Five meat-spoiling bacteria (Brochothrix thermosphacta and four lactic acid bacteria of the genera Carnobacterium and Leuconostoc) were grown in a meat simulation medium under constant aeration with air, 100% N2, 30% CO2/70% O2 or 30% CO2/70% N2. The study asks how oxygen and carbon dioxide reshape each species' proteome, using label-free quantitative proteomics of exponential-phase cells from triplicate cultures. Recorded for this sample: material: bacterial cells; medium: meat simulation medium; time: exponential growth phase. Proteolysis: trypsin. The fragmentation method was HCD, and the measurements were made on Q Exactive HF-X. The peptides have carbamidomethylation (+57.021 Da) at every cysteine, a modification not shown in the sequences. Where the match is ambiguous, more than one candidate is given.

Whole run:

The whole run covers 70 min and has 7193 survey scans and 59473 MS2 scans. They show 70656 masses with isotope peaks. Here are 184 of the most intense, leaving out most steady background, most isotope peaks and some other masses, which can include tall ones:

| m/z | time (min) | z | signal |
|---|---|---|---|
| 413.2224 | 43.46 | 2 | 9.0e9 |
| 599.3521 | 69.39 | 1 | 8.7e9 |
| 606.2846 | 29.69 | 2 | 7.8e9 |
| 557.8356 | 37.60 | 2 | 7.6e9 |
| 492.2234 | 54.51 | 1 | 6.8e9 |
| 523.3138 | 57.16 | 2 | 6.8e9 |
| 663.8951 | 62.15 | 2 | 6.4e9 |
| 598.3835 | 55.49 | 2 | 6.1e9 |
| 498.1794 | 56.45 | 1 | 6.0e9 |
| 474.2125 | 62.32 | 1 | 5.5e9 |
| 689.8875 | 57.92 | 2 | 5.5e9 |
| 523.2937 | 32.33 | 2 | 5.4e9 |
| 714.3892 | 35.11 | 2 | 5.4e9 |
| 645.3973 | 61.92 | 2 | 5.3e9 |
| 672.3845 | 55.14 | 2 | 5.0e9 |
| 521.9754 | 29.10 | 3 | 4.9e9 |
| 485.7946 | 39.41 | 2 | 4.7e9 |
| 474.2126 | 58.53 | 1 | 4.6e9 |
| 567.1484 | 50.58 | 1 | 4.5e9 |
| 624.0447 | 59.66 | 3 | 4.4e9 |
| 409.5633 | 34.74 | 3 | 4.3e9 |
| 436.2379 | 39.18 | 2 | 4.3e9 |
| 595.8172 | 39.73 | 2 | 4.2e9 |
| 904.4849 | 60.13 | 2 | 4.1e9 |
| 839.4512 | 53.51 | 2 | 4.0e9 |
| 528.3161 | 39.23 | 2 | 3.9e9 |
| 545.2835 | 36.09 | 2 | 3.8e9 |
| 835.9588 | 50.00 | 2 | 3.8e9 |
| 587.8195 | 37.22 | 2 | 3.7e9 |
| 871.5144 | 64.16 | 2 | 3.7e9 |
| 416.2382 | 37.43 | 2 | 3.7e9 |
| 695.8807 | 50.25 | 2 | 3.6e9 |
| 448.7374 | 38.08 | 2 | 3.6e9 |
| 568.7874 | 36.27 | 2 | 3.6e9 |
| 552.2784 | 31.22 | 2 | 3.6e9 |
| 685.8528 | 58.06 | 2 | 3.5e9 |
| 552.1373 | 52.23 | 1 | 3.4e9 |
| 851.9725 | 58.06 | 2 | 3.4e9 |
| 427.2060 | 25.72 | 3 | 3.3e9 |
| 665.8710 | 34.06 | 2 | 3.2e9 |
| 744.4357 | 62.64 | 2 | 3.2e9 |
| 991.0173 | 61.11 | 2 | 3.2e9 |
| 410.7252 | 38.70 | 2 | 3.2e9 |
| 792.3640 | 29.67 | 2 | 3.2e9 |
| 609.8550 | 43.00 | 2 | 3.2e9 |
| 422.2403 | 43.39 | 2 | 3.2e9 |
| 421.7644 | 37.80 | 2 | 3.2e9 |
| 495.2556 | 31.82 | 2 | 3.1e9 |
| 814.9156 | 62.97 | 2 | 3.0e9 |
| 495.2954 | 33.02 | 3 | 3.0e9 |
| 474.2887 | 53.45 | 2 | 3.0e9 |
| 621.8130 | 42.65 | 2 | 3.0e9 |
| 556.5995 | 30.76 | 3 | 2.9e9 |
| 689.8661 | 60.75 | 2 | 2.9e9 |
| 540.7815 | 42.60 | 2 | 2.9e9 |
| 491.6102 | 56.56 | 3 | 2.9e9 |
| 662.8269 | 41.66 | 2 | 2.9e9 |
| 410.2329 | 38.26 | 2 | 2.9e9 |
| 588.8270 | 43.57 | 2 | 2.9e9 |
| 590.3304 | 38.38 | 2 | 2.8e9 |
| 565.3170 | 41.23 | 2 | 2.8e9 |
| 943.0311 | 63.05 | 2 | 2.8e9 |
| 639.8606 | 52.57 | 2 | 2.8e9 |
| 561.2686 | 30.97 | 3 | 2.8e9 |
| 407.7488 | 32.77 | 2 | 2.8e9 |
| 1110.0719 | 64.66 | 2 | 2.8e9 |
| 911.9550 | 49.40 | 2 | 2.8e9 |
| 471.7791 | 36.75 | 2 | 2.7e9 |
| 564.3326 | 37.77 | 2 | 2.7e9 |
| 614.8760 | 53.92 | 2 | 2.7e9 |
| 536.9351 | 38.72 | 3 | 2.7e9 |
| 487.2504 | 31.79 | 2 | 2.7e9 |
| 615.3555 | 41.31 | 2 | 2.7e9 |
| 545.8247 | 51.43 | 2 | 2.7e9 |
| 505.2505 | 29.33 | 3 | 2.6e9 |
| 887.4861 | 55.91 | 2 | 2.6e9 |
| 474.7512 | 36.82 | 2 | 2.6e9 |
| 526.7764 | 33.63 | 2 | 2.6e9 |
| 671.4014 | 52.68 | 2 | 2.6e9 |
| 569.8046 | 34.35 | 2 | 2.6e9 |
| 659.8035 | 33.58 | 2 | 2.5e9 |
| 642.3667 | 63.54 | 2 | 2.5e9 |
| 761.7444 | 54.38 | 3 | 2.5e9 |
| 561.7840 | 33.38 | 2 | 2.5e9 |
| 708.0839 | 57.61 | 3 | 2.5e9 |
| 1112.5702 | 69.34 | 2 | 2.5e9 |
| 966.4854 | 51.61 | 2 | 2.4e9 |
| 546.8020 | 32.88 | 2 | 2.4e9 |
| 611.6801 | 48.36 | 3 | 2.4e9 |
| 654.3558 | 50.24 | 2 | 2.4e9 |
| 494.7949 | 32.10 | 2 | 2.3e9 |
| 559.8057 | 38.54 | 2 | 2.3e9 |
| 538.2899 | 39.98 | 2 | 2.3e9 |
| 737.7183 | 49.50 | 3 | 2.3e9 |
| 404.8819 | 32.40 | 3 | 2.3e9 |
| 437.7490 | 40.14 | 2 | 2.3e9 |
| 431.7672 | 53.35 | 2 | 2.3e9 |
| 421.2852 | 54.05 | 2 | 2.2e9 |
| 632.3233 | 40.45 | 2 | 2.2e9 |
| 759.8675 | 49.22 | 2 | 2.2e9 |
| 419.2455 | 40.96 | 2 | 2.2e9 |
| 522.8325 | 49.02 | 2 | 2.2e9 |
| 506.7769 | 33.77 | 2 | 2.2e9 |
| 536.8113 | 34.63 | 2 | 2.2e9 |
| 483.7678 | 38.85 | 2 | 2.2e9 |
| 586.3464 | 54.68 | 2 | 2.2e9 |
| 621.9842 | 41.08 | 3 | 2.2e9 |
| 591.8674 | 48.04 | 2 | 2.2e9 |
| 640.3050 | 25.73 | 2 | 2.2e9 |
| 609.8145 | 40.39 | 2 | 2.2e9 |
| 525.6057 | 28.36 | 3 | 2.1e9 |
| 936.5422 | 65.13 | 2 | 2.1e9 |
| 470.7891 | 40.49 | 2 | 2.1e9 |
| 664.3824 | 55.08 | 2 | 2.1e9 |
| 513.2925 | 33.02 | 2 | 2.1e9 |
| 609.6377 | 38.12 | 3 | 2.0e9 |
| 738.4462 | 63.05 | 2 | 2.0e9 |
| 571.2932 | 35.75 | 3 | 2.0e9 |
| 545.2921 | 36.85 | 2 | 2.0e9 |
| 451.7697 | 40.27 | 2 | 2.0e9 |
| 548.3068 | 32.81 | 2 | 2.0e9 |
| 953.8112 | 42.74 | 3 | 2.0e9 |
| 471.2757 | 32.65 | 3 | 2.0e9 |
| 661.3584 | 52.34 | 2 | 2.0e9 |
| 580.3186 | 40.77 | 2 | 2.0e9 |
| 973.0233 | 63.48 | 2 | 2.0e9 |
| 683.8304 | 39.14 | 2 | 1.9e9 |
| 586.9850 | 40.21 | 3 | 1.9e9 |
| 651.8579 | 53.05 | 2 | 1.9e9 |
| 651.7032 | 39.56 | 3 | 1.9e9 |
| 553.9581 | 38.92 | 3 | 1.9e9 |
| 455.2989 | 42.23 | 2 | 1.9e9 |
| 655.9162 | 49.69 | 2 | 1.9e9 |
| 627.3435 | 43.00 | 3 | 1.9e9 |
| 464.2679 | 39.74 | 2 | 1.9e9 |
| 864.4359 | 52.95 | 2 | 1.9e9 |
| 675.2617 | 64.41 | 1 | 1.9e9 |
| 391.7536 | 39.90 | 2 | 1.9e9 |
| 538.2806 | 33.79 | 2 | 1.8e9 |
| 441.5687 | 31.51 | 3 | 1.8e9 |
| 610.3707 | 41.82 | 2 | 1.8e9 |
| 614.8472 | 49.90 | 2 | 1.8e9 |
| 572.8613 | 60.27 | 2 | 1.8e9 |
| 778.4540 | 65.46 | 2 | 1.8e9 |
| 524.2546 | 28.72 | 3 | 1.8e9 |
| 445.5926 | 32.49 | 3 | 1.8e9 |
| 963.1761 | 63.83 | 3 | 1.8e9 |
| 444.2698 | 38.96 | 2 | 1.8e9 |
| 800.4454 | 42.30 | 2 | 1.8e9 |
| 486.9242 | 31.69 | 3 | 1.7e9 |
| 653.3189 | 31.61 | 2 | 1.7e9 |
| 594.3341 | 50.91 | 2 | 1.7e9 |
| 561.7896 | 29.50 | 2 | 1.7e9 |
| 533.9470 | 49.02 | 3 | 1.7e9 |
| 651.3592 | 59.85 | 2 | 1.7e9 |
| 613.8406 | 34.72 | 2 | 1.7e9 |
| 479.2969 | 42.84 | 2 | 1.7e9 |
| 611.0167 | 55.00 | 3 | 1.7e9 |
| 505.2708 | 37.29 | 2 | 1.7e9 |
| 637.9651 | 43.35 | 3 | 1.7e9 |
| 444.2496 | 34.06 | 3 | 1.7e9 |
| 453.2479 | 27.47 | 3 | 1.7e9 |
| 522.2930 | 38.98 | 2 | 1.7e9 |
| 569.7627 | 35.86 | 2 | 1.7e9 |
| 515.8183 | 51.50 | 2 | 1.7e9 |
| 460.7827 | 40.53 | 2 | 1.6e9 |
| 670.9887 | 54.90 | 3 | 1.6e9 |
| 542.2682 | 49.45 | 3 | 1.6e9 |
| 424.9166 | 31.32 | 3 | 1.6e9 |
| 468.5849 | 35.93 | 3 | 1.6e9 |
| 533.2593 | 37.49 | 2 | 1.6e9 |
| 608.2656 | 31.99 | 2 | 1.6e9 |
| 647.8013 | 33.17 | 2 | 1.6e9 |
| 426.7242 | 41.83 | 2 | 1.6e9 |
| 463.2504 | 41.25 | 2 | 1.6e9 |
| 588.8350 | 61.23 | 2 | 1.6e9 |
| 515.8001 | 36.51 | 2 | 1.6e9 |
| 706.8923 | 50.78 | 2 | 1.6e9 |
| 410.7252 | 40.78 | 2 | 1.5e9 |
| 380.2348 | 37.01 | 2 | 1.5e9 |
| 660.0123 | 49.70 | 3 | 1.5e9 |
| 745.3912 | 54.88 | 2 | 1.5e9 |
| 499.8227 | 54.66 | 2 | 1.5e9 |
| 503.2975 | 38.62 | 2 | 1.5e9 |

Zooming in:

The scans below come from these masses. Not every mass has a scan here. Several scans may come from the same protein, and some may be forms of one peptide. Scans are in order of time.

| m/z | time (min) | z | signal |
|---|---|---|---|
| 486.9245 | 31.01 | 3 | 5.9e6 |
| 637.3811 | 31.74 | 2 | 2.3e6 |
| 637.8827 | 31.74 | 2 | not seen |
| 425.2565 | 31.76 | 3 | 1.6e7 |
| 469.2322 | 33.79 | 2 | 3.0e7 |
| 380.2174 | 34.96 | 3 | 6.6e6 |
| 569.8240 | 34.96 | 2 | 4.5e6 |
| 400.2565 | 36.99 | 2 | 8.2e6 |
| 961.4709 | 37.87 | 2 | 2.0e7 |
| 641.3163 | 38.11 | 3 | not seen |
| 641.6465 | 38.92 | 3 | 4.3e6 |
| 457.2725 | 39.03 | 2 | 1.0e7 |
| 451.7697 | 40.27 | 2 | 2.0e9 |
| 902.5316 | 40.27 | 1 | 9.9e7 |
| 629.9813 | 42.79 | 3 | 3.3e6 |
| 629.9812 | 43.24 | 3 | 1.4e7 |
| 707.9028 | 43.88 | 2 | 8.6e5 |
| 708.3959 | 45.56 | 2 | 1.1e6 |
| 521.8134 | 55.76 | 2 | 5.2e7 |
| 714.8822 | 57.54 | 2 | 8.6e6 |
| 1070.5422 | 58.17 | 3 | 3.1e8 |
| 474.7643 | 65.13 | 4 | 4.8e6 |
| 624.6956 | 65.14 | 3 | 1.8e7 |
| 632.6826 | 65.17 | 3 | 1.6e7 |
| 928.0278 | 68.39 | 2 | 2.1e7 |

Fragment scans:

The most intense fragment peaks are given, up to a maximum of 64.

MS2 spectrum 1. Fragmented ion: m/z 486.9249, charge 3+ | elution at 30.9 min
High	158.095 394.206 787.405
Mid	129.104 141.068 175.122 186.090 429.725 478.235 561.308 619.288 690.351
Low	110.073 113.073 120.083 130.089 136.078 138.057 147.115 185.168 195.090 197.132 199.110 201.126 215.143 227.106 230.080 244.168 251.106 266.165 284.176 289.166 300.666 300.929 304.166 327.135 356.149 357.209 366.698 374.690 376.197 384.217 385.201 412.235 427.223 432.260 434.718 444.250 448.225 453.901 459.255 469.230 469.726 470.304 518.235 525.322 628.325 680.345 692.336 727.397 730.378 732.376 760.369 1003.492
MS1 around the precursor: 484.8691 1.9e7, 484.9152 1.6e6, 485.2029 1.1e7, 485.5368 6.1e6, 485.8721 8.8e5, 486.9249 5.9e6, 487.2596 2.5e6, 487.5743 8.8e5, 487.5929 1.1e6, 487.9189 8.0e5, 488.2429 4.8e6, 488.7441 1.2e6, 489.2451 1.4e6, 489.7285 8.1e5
Peptide candidates: {"VPMKDGVITNDNR": 0.99}
Ions assigned:
158.10,y1-NH3
619.29,y5
175.12,y1
289.17,y2
518.24,y4
727.40,b7
732.38,y6
251.11,y4-NH3++
680.35,y12++
197.13,b2
628.33,b6
366.70,y6++
1003.49,y9
412.24,b8-NH3++
453.90,y12+++

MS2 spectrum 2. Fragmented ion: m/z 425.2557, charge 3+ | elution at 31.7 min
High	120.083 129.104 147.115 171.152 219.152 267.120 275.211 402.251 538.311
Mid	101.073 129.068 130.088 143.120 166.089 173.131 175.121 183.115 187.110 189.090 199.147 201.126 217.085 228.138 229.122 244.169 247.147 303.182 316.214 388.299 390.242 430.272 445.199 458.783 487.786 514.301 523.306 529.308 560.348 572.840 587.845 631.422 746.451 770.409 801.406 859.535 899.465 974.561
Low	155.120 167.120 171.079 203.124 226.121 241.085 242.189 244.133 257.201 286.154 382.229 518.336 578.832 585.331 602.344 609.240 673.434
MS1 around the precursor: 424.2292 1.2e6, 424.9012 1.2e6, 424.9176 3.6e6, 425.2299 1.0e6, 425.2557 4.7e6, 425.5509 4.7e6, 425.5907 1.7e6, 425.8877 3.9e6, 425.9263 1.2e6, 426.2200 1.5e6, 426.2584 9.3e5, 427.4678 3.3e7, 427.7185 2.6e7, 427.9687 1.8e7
Peptide candidates: {"VVTDLDLKDKK": 0.99}
Ions assigned:
171.15,a2
129.10,y1-H2O
538.31,y9++
147.12,y1
275.21,y2
199.15,b2
130.09,y1-NH3
430.27,y7++
746.45,y6
587.85,y10++
859.54,y7
487.79,y8++
631.42,y5
529.31,y9-H2O++
445.20,int TDLD
390.24,y3
187.11,y3-NH3++
974.56,y8
316.21,y5++
518.34,y4
257.20,y2-H2O
Looks chimeric with: GAVEDKLGDIKK (3+, m/z 424.92): b2 129.07, b3 228.14, y3 388.30, y5 560.35, y6 673.43

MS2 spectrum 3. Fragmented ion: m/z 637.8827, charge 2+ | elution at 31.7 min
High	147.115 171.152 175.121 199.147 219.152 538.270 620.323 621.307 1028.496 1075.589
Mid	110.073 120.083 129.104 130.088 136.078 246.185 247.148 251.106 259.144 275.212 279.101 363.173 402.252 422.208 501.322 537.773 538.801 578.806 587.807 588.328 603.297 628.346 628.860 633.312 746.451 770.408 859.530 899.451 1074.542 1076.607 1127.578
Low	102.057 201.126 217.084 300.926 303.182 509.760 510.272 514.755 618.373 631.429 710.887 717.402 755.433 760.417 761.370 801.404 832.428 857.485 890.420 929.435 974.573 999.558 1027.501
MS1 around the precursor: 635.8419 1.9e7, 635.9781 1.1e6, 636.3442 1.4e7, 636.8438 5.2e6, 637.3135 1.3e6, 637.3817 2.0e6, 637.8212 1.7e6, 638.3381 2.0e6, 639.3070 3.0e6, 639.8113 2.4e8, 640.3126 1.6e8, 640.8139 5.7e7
Peptide candidates: {"VVTDLDLKDKK at M+1": 0.99}
Ions assigned:
171.15,a2
199.15,b2
147.12,y1
129.10,y1-H2O
130.09,y1-NH3
275.21,y2
859.53,y7
746.45,y6
999.56,b9
974.57,y8
631.43,y5

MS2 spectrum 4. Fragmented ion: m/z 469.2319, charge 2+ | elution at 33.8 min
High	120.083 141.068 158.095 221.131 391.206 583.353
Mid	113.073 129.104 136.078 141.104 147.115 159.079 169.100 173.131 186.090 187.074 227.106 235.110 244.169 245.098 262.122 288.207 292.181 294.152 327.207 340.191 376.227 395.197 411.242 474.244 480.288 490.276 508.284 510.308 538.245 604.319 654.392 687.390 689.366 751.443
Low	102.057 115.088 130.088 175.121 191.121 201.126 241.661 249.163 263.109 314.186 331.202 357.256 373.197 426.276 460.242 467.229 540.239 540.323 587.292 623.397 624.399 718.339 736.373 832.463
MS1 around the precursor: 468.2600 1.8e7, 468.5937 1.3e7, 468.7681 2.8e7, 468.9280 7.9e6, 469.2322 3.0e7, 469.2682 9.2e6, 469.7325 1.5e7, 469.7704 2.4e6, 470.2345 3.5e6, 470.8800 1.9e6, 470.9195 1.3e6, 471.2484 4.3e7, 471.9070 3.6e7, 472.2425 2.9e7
Peptide candidates: {"ADFNVPM(+15.99)K": 0.99}
Ions assigned:
391.21,y3
120.08,F immonium
327.21,y3-CH4SO
187.07,b2
159.08,a2
129.10,y1-H2O
490.28,y4
604.32,y5
147.12,y1
687.39,y6-CH4SO
294.15,y2
373.20,y3-H2O
540.32,y5-CH4SO
426.28,y4-CH4SO
587.29,y5-NH3
130.09,y1-NH3
Looks chimeric with: NAPAPEIPK (2+, m/z 468.77): b2 186.09, y2 244.17, y3 357.26, y5 583.35, y6 654.39, y7 751.44

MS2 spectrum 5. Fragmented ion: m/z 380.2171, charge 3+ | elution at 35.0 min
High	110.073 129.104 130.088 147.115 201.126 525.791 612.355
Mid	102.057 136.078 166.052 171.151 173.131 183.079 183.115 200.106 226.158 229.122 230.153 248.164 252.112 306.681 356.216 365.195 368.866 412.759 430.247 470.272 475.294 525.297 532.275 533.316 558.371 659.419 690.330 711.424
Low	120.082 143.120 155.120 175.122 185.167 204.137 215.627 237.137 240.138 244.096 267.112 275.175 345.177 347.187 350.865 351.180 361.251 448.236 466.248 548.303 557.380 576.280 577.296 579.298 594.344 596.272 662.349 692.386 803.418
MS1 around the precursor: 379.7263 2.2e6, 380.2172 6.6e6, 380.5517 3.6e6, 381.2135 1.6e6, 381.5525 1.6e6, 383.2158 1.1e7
Peptide candidates: {"AQDLVHNLTK": 0.99}
Ions assigned:
129.10,y1-H2O
201.13,int DL-CO
612.36,y5
147.12,y1
525.79,y9-NH3++
130.09,y1-NH3
110.07,H immonium
183.08,b2-NH3
229.12,int DL
470.27,y8++
475.29,y4
356.22,y6++
200.11,b2
711.42,y6
248.16,y2
306.68,y5++
252.11,int HN
525.30,y9-H2O++
412.76,y7++
230.15,y2-H2O
365.20,int HNL
466.25,int HNLT
237.14,int VH
361.25,y3
244.10,int QD
594.34,y5-H2O
351.18,int VHN

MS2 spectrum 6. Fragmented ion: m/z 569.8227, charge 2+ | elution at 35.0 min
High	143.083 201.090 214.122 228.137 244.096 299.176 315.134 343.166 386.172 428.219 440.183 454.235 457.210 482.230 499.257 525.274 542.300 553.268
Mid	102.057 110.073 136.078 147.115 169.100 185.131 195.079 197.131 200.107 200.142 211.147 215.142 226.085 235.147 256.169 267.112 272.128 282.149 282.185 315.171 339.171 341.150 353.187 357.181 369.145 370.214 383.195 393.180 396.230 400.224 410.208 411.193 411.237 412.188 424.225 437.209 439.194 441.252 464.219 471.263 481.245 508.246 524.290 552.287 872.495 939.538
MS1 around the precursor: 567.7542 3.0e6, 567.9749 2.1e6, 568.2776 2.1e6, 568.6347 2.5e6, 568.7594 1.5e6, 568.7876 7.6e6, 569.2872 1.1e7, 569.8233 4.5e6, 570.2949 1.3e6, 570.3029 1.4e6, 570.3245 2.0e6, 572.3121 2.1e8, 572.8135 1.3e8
Peptide candidates: {"AQDLVHNLTK": 0.90}
Ions assigned:
315.13,b3
428.22,b4
410.21,b4-H2O
411.19,b4-NH3
110.07,H immonium
200.11,b2
400.22,a4
147.12,y1
939.54,y8

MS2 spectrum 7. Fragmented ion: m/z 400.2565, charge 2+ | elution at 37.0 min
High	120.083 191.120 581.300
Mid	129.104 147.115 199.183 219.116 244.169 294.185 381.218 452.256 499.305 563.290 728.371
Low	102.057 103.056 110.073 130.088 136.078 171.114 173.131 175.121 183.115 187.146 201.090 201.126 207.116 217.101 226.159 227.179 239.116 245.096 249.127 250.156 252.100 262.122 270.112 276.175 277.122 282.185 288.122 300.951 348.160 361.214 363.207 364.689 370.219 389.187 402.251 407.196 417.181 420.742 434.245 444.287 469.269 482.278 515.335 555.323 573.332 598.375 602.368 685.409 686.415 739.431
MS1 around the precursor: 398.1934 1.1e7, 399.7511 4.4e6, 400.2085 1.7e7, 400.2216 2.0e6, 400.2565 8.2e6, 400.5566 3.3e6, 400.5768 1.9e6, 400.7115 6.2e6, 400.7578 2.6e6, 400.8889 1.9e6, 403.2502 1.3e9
Peptide candidates: {"IIESLPK": 0.90}
Ions assigned:
147.12,y1
244.17,y2
129.10,y1-H2O
199.18,a2
573.33,y5
686.42,y6
130.09,y1-NH3
226.16,y2-H2O
555.32,y5-H2O
102.06,E immonium
227.18,b2
444.29,y4
Looks chimeric with: AFEASFK (2+, m/z 400.21): b2 219.12, y2 294.19, b3 348.16, y3 381.22, y4 452.26, y5 581.30, y6 728.37

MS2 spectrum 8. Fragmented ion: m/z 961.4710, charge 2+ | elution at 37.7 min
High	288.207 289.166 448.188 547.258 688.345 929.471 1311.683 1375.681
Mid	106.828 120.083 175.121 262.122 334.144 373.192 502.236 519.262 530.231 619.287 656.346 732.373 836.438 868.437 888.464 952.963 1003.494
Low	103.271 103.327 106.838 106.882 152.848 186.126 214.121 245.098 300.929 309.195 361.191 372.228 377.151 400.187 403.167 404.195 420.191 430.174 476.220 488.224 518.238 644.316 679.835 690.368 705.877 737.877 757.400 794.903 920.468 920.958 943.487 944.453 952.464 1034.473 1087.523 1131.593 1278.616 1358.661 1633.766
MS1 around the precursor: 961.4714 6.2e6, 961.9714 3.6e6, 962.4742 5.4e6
Relative to scan 4, this peptide measures about 984.48 Da heavier. Shifted by that mass: that scan's y1 to 1131.59 (y10 here), y2 to 1278.62 (y11 here), y3 to 1375.68 (y12 here).
Peptide candidates: {"ADFNVPM(+15.99)KDGVITNDNR": 0.99}
Ions assigned:
929.47,p-CH4SO++
1375.68,y12
688.35,y12++
1311.68,y12-CH4SO
448.19,b4
289.17,y2
547.26,b5
888.46,y8
868.44,y15++
262.12,int FN
656.35,y12-CH4SO++
519.26,a5
619.29,y5
1003.49,y9
530.23,b5-NH3
836.44,y15-CH4SO++
732.37,y6
952.96,p-NH3++
120.08,F immonium
175.12,y1
334.14,b3
737.88,y13++
1131.59,y10
952.46,p-H2O++
245.10,int PM(+15.99)
644.32,b6
518.24,y4
1034.47,b9
361.19,int FNV
794.90,y14++
476.22,int DFNV
1633.77,b15
377.15,int DFN
420.19,a4
1358.66,y12-NH3
430.17,b4-H2O
705.88,y13-CH4SO++
488.22,int PM(+15.99)KD
186.13,int NV-CO
679.84,y12-NH3++
404.20,y3
214.12,int NV
1278.62,y11

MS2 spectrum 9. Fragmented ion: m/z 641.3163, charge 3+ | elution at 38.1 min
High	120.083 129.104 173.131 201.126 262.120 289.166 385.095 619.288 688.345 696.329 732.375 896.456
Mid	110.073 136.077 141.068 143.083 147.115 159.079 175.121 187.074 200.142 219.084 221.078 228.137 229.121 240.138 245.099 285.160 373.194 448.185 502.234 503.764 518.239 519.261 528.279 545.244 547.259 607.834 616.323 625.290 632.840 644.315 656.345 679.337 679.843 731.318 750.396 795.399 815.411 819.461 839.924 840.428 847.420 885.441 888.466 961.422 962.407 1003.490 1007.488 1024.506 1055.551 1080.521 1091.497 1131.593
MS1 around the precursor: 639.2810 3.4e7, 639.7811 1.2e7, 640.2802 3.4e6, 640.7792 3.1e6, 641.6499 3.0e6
Same neutral mass as scan 8, in a different charge state and at about the same time. Recurring here: scan 8's y2, y4, y5, y6, y8, y9, y10 and y12++.
Peptide candidates: {"ADFNVPM(+15.99)KDGVITNDNR": 0.99}
Ions assigned:
619.29,y5
688.35,y12++
120.08,F immonium
732.38,y6
289.17,y2
656.35,y12-CH4SO++
518.24,y4
547.26,b5
644.32,b6
175.12,y1
448.19,b4
888.47,y8
1003.49,y9
187.07,b2
159.08,a2
519.26,a5
373.19,int PM(+15.99)K
1131.59,y10
679.84,y12-H2O++ iso1
679.34,y12-H2O++
545.24,int PM(+15.99)KDG
1091.50,b10

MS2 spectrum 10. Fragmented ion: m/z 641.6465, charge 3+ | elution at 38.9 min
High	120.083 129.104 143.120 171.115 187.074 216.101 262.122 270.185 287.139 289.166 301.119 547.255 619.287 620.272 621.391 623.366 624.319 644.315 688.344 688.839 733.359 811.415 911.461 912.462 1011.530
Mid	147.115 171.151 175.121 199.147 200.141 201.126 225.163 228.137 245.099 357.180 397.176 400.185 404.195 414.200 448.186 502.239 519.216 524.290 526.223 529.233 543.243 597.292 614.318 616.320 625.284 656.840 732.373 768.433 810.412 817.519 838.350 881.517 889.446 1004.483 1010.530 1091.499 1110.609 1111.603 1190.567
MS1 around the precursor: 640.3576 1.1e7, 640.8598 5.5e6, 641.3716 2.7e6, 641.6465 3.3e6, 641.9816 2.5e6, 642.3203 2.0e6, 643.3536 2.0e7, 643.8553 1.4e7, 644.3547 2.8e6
Relative to scan 8, this peptide measures about 0.99 Da heavier. Recurring here: scan 8's b4, b5, b6, y1, y2 and y3. Shifted by that mass: scan 8's y4 to 519.22, y5 to 620.27, y6 to 733.36, y8 to 889.45, y9 to 1004.48.
Peptide candidates: {"ADFNVPM(+15.99)KDGVITN(+0.98)DNR": 0.95}
Ions assigned:
620.27,y5
688.84,y12++
270.19,int GVI
120.08,F immonium
289.17,y2
733.36,y6
187.07,b2
644.32,b6
547.26,b5
519.22,y4
404.20,y3
656.84,y12-CH4SO++
448.19,b4
175.12,y1
1004.48,y9
1091.50,b10
616.32,a6
889.45,y8
1190.57,b11

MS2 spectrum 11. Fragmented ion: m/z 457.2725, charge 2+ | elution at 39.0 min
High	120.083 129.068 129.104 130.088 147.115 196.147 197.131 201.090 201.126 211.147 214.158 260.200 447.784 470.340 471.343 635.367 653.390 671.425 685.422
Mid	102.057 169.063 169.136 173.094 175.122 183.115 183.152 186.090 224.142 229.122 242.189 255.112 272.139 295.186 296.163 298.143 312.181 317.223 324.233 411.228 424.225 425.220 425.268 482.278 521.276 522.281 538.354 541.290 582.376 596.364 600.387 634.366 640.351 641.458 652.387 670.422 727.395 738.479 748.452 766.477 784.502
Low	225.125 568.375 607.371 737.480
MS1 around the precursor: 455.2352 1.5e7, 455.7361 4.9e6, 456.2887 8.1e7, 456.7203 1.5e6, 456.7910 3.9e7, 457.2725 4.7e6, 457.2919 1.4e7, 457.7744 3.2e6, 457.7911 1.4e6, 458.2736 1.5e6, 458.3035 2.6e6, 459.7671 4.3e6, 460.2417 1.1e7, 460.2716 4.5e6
Peptide candidates: {"EVFLIHR": 0.80}
Ions assigned:
120.08,F immonium
201.13,a2
685.42,y5
175.12,y1
538.35,y4
425.27,y3
102.06,a1
312.18,y2
229.12,b2

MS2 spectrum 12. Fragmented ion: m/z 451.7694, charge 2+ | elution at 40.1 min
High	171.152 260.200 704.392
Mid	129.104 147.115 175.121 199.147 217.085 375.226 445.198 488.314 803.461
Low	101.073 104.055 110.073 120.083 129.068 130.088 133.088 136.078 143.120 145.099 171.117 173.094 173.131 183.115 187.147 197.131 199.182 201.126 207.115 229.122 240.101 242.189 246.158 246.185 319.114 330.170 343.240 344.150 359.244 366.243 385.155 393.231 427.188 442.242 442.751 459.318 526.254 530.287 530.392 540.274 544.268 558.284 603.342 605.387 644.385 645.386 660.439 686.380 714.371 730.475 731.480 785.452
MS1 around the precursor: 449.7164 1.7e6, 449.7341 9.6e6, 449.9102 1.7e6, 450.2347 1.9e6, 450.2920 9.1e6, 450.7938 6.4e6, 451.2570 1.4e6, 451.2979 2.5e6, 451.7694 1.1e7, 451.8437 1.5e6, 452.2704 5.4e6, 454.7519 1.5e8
Relative to scan 2, this peptide measures about 371.22 Da lighter. Shared peaks include scan 2's b2 and y1. Shifted by that mass: that scan's y5 to 260.20 (y2 here), y6 to 375.23 (y3 here), y7 to 488.31 (y4 here), y8 to 603.34 (y5 here).
Peptide candidates: {"VVTDLDLK": 0.99}
Ions assigned:
171.15,a2
704.39,y6
260.20,y2
445.20,int TDLD
199.15,b2
488.31,y4
147.12,y1
129.10,y1-H2O
803.46,y7
375.23,y3
217.09,int TD
603.34,y5
130.09,y1-NH3
330.17,int TDL
201.13,int VT
344.15,int DLD
242.19,y2-H2O
229.12,int DL
785.45,y7-H2O
686.38,y6-H2O
183.12,int VT-H2O
173.13,int VT-CO
393.23,y7-H2O++

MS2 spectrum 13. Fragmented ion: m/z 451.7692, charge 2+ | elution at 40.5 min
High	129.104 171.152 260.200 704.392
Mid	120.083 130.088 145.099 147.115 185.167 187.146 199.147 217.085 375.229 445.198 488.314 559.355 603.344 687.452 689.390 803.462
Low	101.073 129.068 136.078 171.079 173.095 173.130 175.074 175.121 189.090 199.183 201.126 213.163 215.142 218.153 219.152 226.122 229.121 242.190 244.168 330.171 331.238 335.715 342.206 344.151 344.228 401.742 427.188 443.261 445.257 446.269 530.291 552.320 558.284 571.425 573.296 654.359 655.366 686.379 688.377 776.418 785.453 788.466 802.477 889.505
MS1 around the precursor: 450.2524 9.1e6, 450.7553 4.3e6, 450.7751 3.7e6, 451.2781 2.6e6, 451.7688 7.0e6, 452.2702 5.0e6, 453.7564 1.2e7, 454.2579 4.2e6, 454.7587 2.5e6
The same precursor as scan 12 and at about the same time. Recurring here: that scan's b2, y1, y2, y3, y4, y5, y6 and y7.
Peptide candidates: {"VVTDLDLK": 0.99}
Ions assigned:
171.15,a2
704.39,y6
129.10,y1-H2O
260.20,y2
147.12,y1
199.15,b2
445.20,int TDLD
488.31,y4
130.09,y1-NH3
803.46,y7
217.09,int TD
375.23,y3
603.34,y5
189.09,int TD-CO
229.12,int DL
201.13,int VT
686.38,y6-H2O
330.17,int TDL
344.15,int DLD
242.19,y2-H2O
785.45,y7-H2O
173.13,int VT-CO
342.21,int LDL

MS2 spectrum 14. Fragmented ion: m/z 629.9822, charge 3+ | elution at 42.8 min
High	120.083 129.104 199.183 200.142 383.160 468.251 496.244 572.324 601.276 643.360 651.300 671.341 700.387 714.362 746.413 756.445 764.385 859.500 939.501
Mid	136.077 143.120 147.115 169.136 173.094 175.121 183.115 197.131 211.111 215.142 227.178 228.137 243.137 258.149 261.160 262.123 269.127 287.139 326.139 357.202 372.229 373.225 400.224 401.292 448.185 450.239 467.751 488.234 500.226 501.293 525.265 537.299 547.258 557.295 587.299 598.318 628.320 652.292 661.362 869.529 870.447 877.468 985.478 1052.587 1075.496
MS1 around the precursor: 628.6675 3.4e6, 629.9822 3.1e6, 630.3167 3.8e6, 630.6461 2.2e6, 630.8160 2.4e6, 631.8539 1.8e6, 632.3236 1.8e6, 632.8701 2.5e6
Against scan 9, the neutral mass is about 34.00 Da lighter. Recurring here: scan 9's b4, b5 and y1. Moved by the same mass, divided by the ion's charge: scan 9's y12++ to 671.34.
Peptide candidates: {"ADFNVPMKDGVITND(-18.01)NR": 0.80}
Ions assigned:
671.34,y12++
120.08,F immonium
601.28,y5
714.36,y6
628.32,int PMKDGV
500.23,y4
175.12,y1
557.30,y10++
985.48,y9
400.22,int KDGV
870.45,y8
448.19,b4
547.26,b5
1075.50,b10
357.20,int PMK

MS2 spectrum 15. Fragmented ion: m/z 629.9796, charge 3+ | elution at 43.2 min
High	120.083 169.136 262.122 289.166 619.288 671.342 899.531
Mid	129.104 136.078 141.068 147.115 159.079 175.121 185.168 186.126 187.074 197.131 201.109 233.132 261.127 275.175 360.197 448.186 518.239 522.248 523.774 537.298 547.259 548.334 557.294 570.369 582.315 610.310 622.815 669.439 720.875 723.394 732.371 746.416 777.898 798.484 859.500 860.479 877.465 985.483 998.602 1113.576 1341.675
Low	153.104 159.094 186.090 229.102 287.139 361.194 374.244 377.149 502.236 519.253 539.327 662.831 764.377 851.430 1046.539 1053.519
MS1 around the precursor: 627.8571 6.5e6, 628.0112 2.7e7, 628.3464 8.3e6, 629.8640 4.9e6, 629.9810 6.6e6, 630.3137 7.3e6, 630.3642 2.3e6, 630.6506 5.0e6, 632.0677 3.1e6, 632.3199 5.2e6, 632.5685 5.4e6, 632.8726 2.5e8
Compared with scan 9, the neutral mass is about 34.01 Da lighter. The peaks in common include scan 9's b2, b4, b5, y1, y2, y4, y5 and y6. Shifted by that mass, divided by the ion's charge: that scan's y12++ to 671.34.
Peptide candidates: {"ADFNVPMKD(-18.01)GVITNDNR": 0.85}
Ions assigned:
671.34,y12++
120.08,F immonium
619.29,y5
289.17,y2
262.12,int FN
169.14,int VP-CO
197.13,int VP
518.24,y4
610.31,int PMKD(-18.01)GV
732.37,y6
720.88,y13++
557.29,y10++
187.07,b2
1113.58,y10
448.19,b4
985.48,y9
175.12,y1
547.26,b5
159.08,a2
1341.68,y12
201.11,int PM-CO
622.82,y11++
777.90,y14++
662.83,y12-NH3++
377.15,int DFN
229.10,int PM
851.43,y15++
361.19,int FNV

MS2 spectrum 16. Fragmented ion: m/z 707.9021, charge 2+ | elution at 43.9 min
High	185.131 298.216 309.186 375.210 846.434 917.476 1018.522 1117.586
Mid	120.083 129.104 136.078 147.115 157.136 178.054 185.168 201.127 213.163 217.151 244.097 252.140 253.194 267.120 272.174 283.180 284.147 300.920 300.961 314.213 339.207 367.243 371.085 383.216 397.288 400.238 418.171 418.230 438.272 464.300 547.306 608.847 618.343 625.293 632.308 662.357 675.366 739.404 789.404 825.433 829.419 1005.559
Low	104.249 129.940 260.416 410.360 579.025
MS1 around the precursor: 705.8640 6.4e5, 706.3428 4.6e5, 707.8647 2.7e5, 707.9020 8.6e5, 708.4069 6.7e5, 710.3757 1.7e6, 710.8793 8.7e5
Peptide candidates: {"AIIVTAGNGAFQPR": 0.99}
Ions assigned:
1018.52,y10
846.43,y8
298.22,b3
185.13,b2
917.48,y9
1117.59,y11
272.17,y2
185.17,int IV-CO
157.14,a2
675.37,y6
547.31,y4
120.08,F immonium
213.16,int IV
789.40,y7
314.21,int IVT
397.29,b4
400.24,y3
201.13,int VT
618.34,y5

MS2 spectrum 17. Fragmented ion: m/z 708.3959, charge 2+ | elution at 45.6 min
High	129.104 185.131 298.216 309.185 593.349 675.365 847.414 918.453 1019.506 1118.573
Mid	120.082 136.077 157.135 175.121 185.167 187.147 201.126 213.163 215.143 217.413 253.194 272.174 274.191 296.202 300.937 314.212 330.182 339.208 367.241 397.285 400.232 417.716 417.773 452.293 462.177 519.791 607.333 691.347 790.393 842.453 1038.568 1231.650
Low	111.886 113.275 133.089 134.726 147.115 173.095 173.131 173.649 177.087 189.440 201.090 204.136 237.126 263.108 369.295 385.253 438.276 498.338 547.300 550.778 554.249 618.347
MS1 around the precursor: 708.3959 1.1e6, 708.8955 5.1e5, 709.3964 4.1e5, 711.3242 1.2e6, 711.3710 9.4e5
Relative to scan 16, this peptide measures about 0.99 Da heavier. Shared peaks include that scan's b2, b3, b4, y2, y3, y4, y5 and y6. Shifted by that mass: scan 16's y7 to 790.39, y8 to 847.41, y9 to 918.45, y10 to 1019.51, y11 to 1118.57.
Peptide candidates: {"AIIVTAGN(+0.98)GAFQPR": 0.99}
Ions assigned:
1019.51,y10
847.41,y8
298.22,b3
185.13,b2
918.45,y9
675.37,y6
1118.57,y11
157.14,a2
120.08,F immonium
790.39,y7
272.17,y2
185.17,int IV-CO
175.12,y1
201.13,int VT
213.16,int IV
607.33,y12-H2O++
400.23,y3
1231.65,y12
314.21,int IVT
397.29,b4
296.20,int IVT-H2O
547.30,y4
618.35,y5
173.10,int TA
550.78,y11-H2O++
498.34,b5
173.13,int VT-CO

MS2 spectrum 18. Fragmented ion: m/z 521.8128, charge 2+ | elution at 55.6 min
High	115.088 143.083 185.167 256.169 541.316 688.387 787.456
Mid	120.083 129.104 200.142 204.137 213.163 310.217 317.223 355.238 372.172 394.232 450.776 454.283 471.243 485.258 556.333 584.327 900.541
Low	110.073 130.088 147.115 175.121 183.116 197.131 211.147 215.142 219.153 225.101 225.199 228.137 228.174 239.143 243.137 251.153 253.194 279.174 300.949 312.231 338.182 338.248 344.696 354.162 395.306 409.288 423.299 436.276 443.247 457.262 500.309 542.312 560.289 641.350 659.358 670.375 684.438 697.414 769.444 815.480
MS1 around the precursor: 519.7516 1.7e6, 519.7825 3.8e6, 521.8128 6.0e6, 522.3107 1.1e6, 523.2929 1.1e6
Peptide candidates: {"(+43.01)-VIVFSHLGK": 0.85}
Ions assigned:
787.46,y7
688.39,y6
256.17,b2
143.08,b1
115.09,a1
185.17,int IV-CO
541.32,y5
900.54,y8
213.16,int IV
454.28,y4
372.17,int FSH
317.22,y3
355.24,b3
394.23,y7++
485.26,int FSHL
204.14,y2
450.78,y8++
471.24,int VFSH
129.10,y1-H2O
120.08,F immonium
147.12,y1
769.44,y7-H2O
110.07,H immonium
670.38,y6-H2O
251.15,int HL
228.17,a2
130.09,y1-NH3
344.70,y6++
225.10,int SH
354.16,int FSH-H2O
436.28,y4-H2O

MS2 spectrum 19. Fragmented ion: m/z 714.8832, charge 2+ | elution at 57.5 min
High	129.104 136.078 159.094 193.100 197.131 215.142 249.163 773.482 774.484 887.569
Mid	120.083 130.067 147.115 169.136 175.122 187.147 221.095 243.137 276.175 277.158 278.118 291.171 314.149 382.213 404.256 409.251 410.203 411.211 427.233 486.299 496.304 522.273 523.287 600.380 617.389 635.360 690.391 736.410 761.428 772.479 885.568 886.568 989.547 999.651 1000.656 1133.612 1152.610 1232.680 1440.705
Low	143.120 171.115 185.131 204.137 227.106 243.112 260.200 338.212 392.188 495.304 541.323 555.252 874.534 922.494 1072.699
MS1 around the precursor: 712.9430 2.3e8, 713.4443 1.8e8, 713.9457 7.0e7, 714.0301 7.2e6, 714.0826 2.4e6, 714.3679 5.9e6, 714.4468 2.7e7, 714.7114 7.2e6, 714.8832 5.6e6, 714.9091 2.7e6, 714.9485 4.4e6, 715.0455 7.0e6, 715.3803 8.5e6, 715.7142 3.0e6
Peptide candidates: {"YIYDIAGFPEIK": 0.99}
Ions assigned:
136.08,Y immonium
249.16,a2
129.10,y1-H2O
486.30,y4
1152.61,y10
277.16,b2
761.43,y7
120.08,F immonium
690.39,y6
147.12,y1
989.55,y9
392.19,int IYD
260.20,y2
555.25,b4

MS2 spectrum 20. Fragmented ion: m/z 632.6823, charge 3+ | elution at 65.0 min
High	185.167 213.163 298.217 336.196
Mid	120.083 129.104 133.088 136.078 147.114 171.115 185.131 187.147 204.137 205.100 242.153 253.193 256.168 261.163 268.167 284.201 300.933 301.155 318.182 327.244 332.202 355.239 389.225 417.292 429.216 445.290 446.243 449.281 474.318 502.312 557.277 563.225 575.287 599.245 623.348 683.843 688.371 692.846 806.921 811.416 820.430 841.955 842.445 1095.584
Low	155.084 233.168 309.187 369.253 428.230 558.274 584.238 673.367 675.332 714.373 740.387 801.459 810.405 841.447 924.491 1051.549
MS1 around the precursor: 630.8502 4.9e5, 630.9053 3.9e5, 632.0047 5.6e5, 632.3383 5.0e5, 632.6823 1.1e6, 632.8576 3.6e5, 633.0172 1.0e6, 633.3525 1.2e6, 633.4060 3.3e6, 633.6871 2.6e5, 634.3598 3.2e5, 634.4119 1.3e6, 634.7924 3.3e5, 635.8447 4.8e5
Peptide candidates: {"IVAALPTLEYILEQNGK, carrying an aluminium ion in place of three protons (+23.958 Da) at an undetermined site": 0.45, "IVAALPTIEYILEQNGK plus an aluminium ion in place of three protons (+23.958 Da), site not determined": 0.45}
Mass alone cannot separate the I and L versions.
Ions assigned for the first candidate:
185.17,a2
213.16,b2
185.13,int AL
355.24,b4
688.37,y6
284.20,b3
318.18,y3
575.29,y5
136.08,Y immonium
842.45,y15++
242.15,int VAA
557.28,y5-H2O
446.24,y4
1095.58,b10
204.14,y2
429.22,y4-NH3
327.24,a4
256.17,int AAL
129.10,y1-H2O
301.16,y3-NH3
147.11,y1
806.92,y14++
171.12,int VA
428.23,y4-H2O
801.46,y7

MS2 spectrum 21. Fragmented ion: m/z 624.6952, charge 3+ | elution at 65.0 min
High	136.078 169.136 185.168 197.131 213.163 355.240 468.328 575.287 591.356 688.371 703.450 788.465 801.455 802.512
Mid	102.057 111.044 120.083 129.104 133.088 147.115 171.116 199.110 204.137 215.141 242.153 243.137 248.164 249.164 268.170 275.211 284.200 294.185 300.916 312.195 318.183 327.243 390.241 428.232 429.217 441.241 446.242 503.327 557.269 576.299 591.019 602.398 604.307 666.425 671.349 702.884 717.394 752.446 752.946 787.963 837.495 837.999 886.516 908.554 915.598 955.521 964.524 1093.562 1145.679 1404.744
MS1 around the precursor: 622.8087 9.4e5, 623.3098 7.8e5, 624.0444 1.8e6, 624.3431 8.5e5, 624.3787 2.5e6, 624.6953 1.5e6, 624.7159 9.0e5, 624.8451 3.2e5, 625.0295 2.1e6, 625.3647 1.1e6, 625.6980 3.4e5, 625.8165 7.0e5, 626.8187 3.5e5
Peptide candidates: {"IVAALPTLEYILEQNGK": 0.50, "IVAALPTIEYILEQNGK": 0.50}
Mass alone cannot separate the I and L versions.
Ions assigned for the first candidate:
688.37,y6
136.08,Y immonium
185.17,a2
575.29,y5
213.16,b2
801.46,y7
355.24,b4
468.33,b5
964.52,y8
441.24,int PTLE
446.24,y4
318.18,y3
129.10,y1-H2O
102.06,E immonium
908.55,b9
702.88,y12++
429.22,y4-NH3
1093.56,y9
284.20,b3
557.27,y5-H2O
243.14,int LE
147.12,y1
717.39,int PTLEYI
604.31,int PTLEY
171.12,int VA
666.43,b7
204.14,y2
199.11,int PT
215.14,int TL
242.15,int VAA
294.19,int LPT-H2O
428.23,y4-H2O
671.35,y6-NH3
1404.74,y12
327.24,a4
312.20,int LPT
Looks chimeric with: VPVATGSLTELVTVLDKK (3+, m/z 624.04): b2 197.13, y2 275.21, y3 390.24, y4 503.33, y5 602.40, y7 802.51, y8 915.60, b10 955.52

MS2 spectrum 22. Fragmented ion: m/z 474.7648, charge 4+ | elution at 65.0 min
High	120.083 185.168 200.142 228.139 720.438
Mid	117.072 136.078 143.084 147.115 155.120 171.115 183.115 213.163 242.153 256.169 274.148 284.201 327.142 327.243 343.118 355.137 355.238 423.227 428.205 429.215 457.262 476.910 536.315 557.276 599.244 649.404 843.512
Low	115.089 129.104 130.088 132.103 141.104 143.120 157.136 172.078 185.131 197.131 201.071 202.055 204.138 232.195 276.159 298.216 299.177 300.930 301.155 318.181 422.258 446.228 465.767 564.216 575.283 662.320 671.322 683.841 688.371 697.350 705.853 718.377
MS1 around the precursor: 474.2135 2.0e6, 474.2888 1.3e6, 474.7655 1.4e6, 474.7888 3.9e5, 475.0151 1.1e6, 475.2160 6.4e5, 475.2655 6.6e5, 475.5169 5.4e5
Peptide candidates: {"IVAALPTLEYILEQNGK + an aluminium ion in place of three protons (+23.958 Da) (site open)": 0.45, "IVAALPTIEYILEQNGK, carrying an aluminium ion in place of three protons (+23.958 Da) at an undetermined site": 0.45}
Mass alone cannot separate the I and L versions.
Ions assigned for the first candidate:
185.17,a2
242.15,int VAA
355.24,b4
284.20,b3
213.16,b2
429.22,y4-NH3
136.08,Y immonium
256.17,int AAL
147.12,y1
327.24,a4
599.24,y5
129.10,y1-H2O
705.85,y12-H2O++
318.18,y3
204.14,y2
130.09,y1-NH3
301.16,y3-NH3

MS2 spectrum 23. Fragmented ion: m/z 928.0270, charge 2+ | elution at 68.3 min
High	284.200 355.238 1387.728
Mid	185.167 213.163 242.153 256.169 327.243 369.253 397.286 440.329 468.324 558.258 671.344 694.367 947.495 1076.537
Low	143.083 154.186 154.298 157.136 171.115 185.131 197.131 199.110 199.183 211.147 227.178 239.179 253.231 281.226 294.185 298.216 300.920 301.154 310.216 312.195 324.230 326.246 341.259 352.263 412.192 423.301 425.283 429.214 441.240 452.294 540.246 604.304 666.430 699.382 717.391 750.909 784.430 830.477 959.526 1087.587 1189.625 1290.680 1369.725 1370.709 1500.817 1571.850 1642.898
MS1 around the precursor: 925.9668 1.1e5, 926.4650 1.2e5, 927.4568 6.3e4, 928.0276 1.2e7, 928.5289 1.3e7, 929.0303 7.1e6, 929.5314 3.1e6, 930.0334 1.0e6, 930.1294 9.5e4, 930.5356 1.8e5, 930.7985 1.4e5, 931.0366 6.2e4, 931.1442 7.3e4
Peptide candidates: {"IVAALPTLEYILEQN(-17.03)GK": 0.35, "IVAALPTIEYILEQN(-17.03)GK": 0.35, "IVAALPTLEYILEQ(-17.03)NGK": 0.05}
Ions assigned for the first candidate:
1387.73,y12
355.24,b4
284.20,b3
213.16,b2
327.24,a4
185.17,a2
256.17,int AAL
242.15,int VAA
671.34,y6
468.32,b5
694.37,y12++
440.33,a5
947.50,y8
1076.54,y9
558.26,y5
784.43,y7
1500.82,y13
429.21,y4
1189.63,y10
1642.90,y15
717.39,int PTLEYI
441.24,int PTLE
604.30,int PTLEY
1370.71,y12-NH3
1290.68,y11
1369.73,y12-H2O
171.12,int VA
211.15,int LP
1571.85,y14
750.91,y13++
199.11,int PT
294.19,int LPT-H2O
312.20,int LPT
227.18,int IL
185.13,int AL
143.08,int AA
301.15,y3
540.25,y5-H2O
199.18,int IL-CO
157.14,int AL-CO
666.43,b7
425.28,int LPTL
412.19,y4-NH3

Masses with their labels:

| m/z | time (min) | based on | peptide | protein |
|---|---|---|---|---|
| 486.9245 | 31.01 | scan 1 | VPMKDGVITNDNR | pgk |
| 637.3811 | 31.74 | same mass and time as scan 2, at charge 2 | VVTDLDLKDKK | pgk |
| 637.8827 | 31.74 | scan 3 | VVTDLDLKDKK at M+1 | pgk |
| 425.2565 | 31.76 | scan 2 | VVTDLDLKDKK | pgk |
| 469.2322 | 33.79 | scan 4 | ADFNVPM(+15.99)K | pgk |
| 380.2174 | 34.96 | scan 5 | AQDLVHNLTK | Ferredoxin--NADP reductase (A0A5F0N132) |
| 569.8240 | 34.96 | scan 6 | AQDLVHNLTK | Ferredoxin--NADP reductase (A0A5F0N132) |
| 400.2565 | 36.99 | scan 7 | IIESLPK | Ferredoxin--NADP reductase (A0A5F0N132) |
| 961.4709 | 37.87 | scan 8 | ADFNVPM(+15.99)KDGVITNDNR | pgk |
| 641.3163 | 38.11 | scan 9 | ADFNVPM(+15.99)KDGVITNDNR | pgk |
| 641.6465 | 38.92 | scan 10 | ADFNVPM(+15.99)KDGVITN(+0.98)DNR | pgk |
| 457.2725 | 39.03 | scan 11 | EVFLIHR (uncertain) | Ferredoxin--NADP reductase (A0A5F0N132), if the peptide is right |
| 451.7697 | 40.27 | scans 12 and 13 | VVTDLDLK | pgk |
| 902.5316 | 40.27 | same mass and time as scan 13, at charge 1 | VVTDLDLK | pgk |
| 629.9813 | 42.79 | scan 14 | ADFNVPMKDGVITND(-18.01)NR (uncertain) | pgk, if the peptide is right |
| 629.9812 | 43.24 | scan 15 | ADFNVPMKD(-18.01)GVITNDNR | pgk |
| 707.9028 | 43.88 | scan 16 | AIIVTAGNGAFQPR | Ferredoxin--NADP reductase (A0A5F0N132) |
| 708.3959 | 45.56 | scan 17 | AIIVTAGN(+0.98)GAFQPR | Ferredoxin--NADP reductase (A0A5F0N132) |
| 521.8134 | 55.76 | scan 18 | (+43.01)-VIVFSHLGK | pgk |
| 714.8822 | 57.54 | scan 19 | YIYDIAGFPEIK | Ferredoxin--NADP reductase (A0A5F0N132) |
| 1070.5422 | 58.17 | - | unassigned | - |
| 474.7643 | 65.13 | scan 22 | IVAALPTLEYILEQNGK and an aluminium ion in place of three protons (+23.958 Da), position not fixed by the fragments (I or L uncertain) | pgk |
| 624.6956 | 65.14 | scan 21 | IVAALPTLEYILEQNGK (I or L uncertain) | pgk |
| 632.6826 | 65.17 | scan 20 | IVAALPTLEYILEQNGK with an aluminium ion in place of three protons (+23.958 Da); the site is not settled (I or L uncertain) | pgk |
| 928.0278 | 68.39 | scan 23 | IVAALPTLEYILEQN(-17.03)GK (only a guess) | pgk, if the peptide is right |

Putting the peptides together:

- Scans 1, 2, 3, 4, 8, 9, 10, 12, 13, 15, 18, 20, 21 and 22: 7 peptides of Phosphoglycerate kinase (pgk, A0A5F0N648). These scans cover residues 5-15 and 20-62 of its 394 residues. Scans 14 and 23 may belong here too.
- Scans 5, 6, 7, 16, 17 and 19: 4 peptides of Ferredoxin--NADP reductase (CKN69_05300, A0A5F0N132). These scans cover residues 35-41, 54-75 and 114-127 of its 330 residues. Scan 11 may belong here too.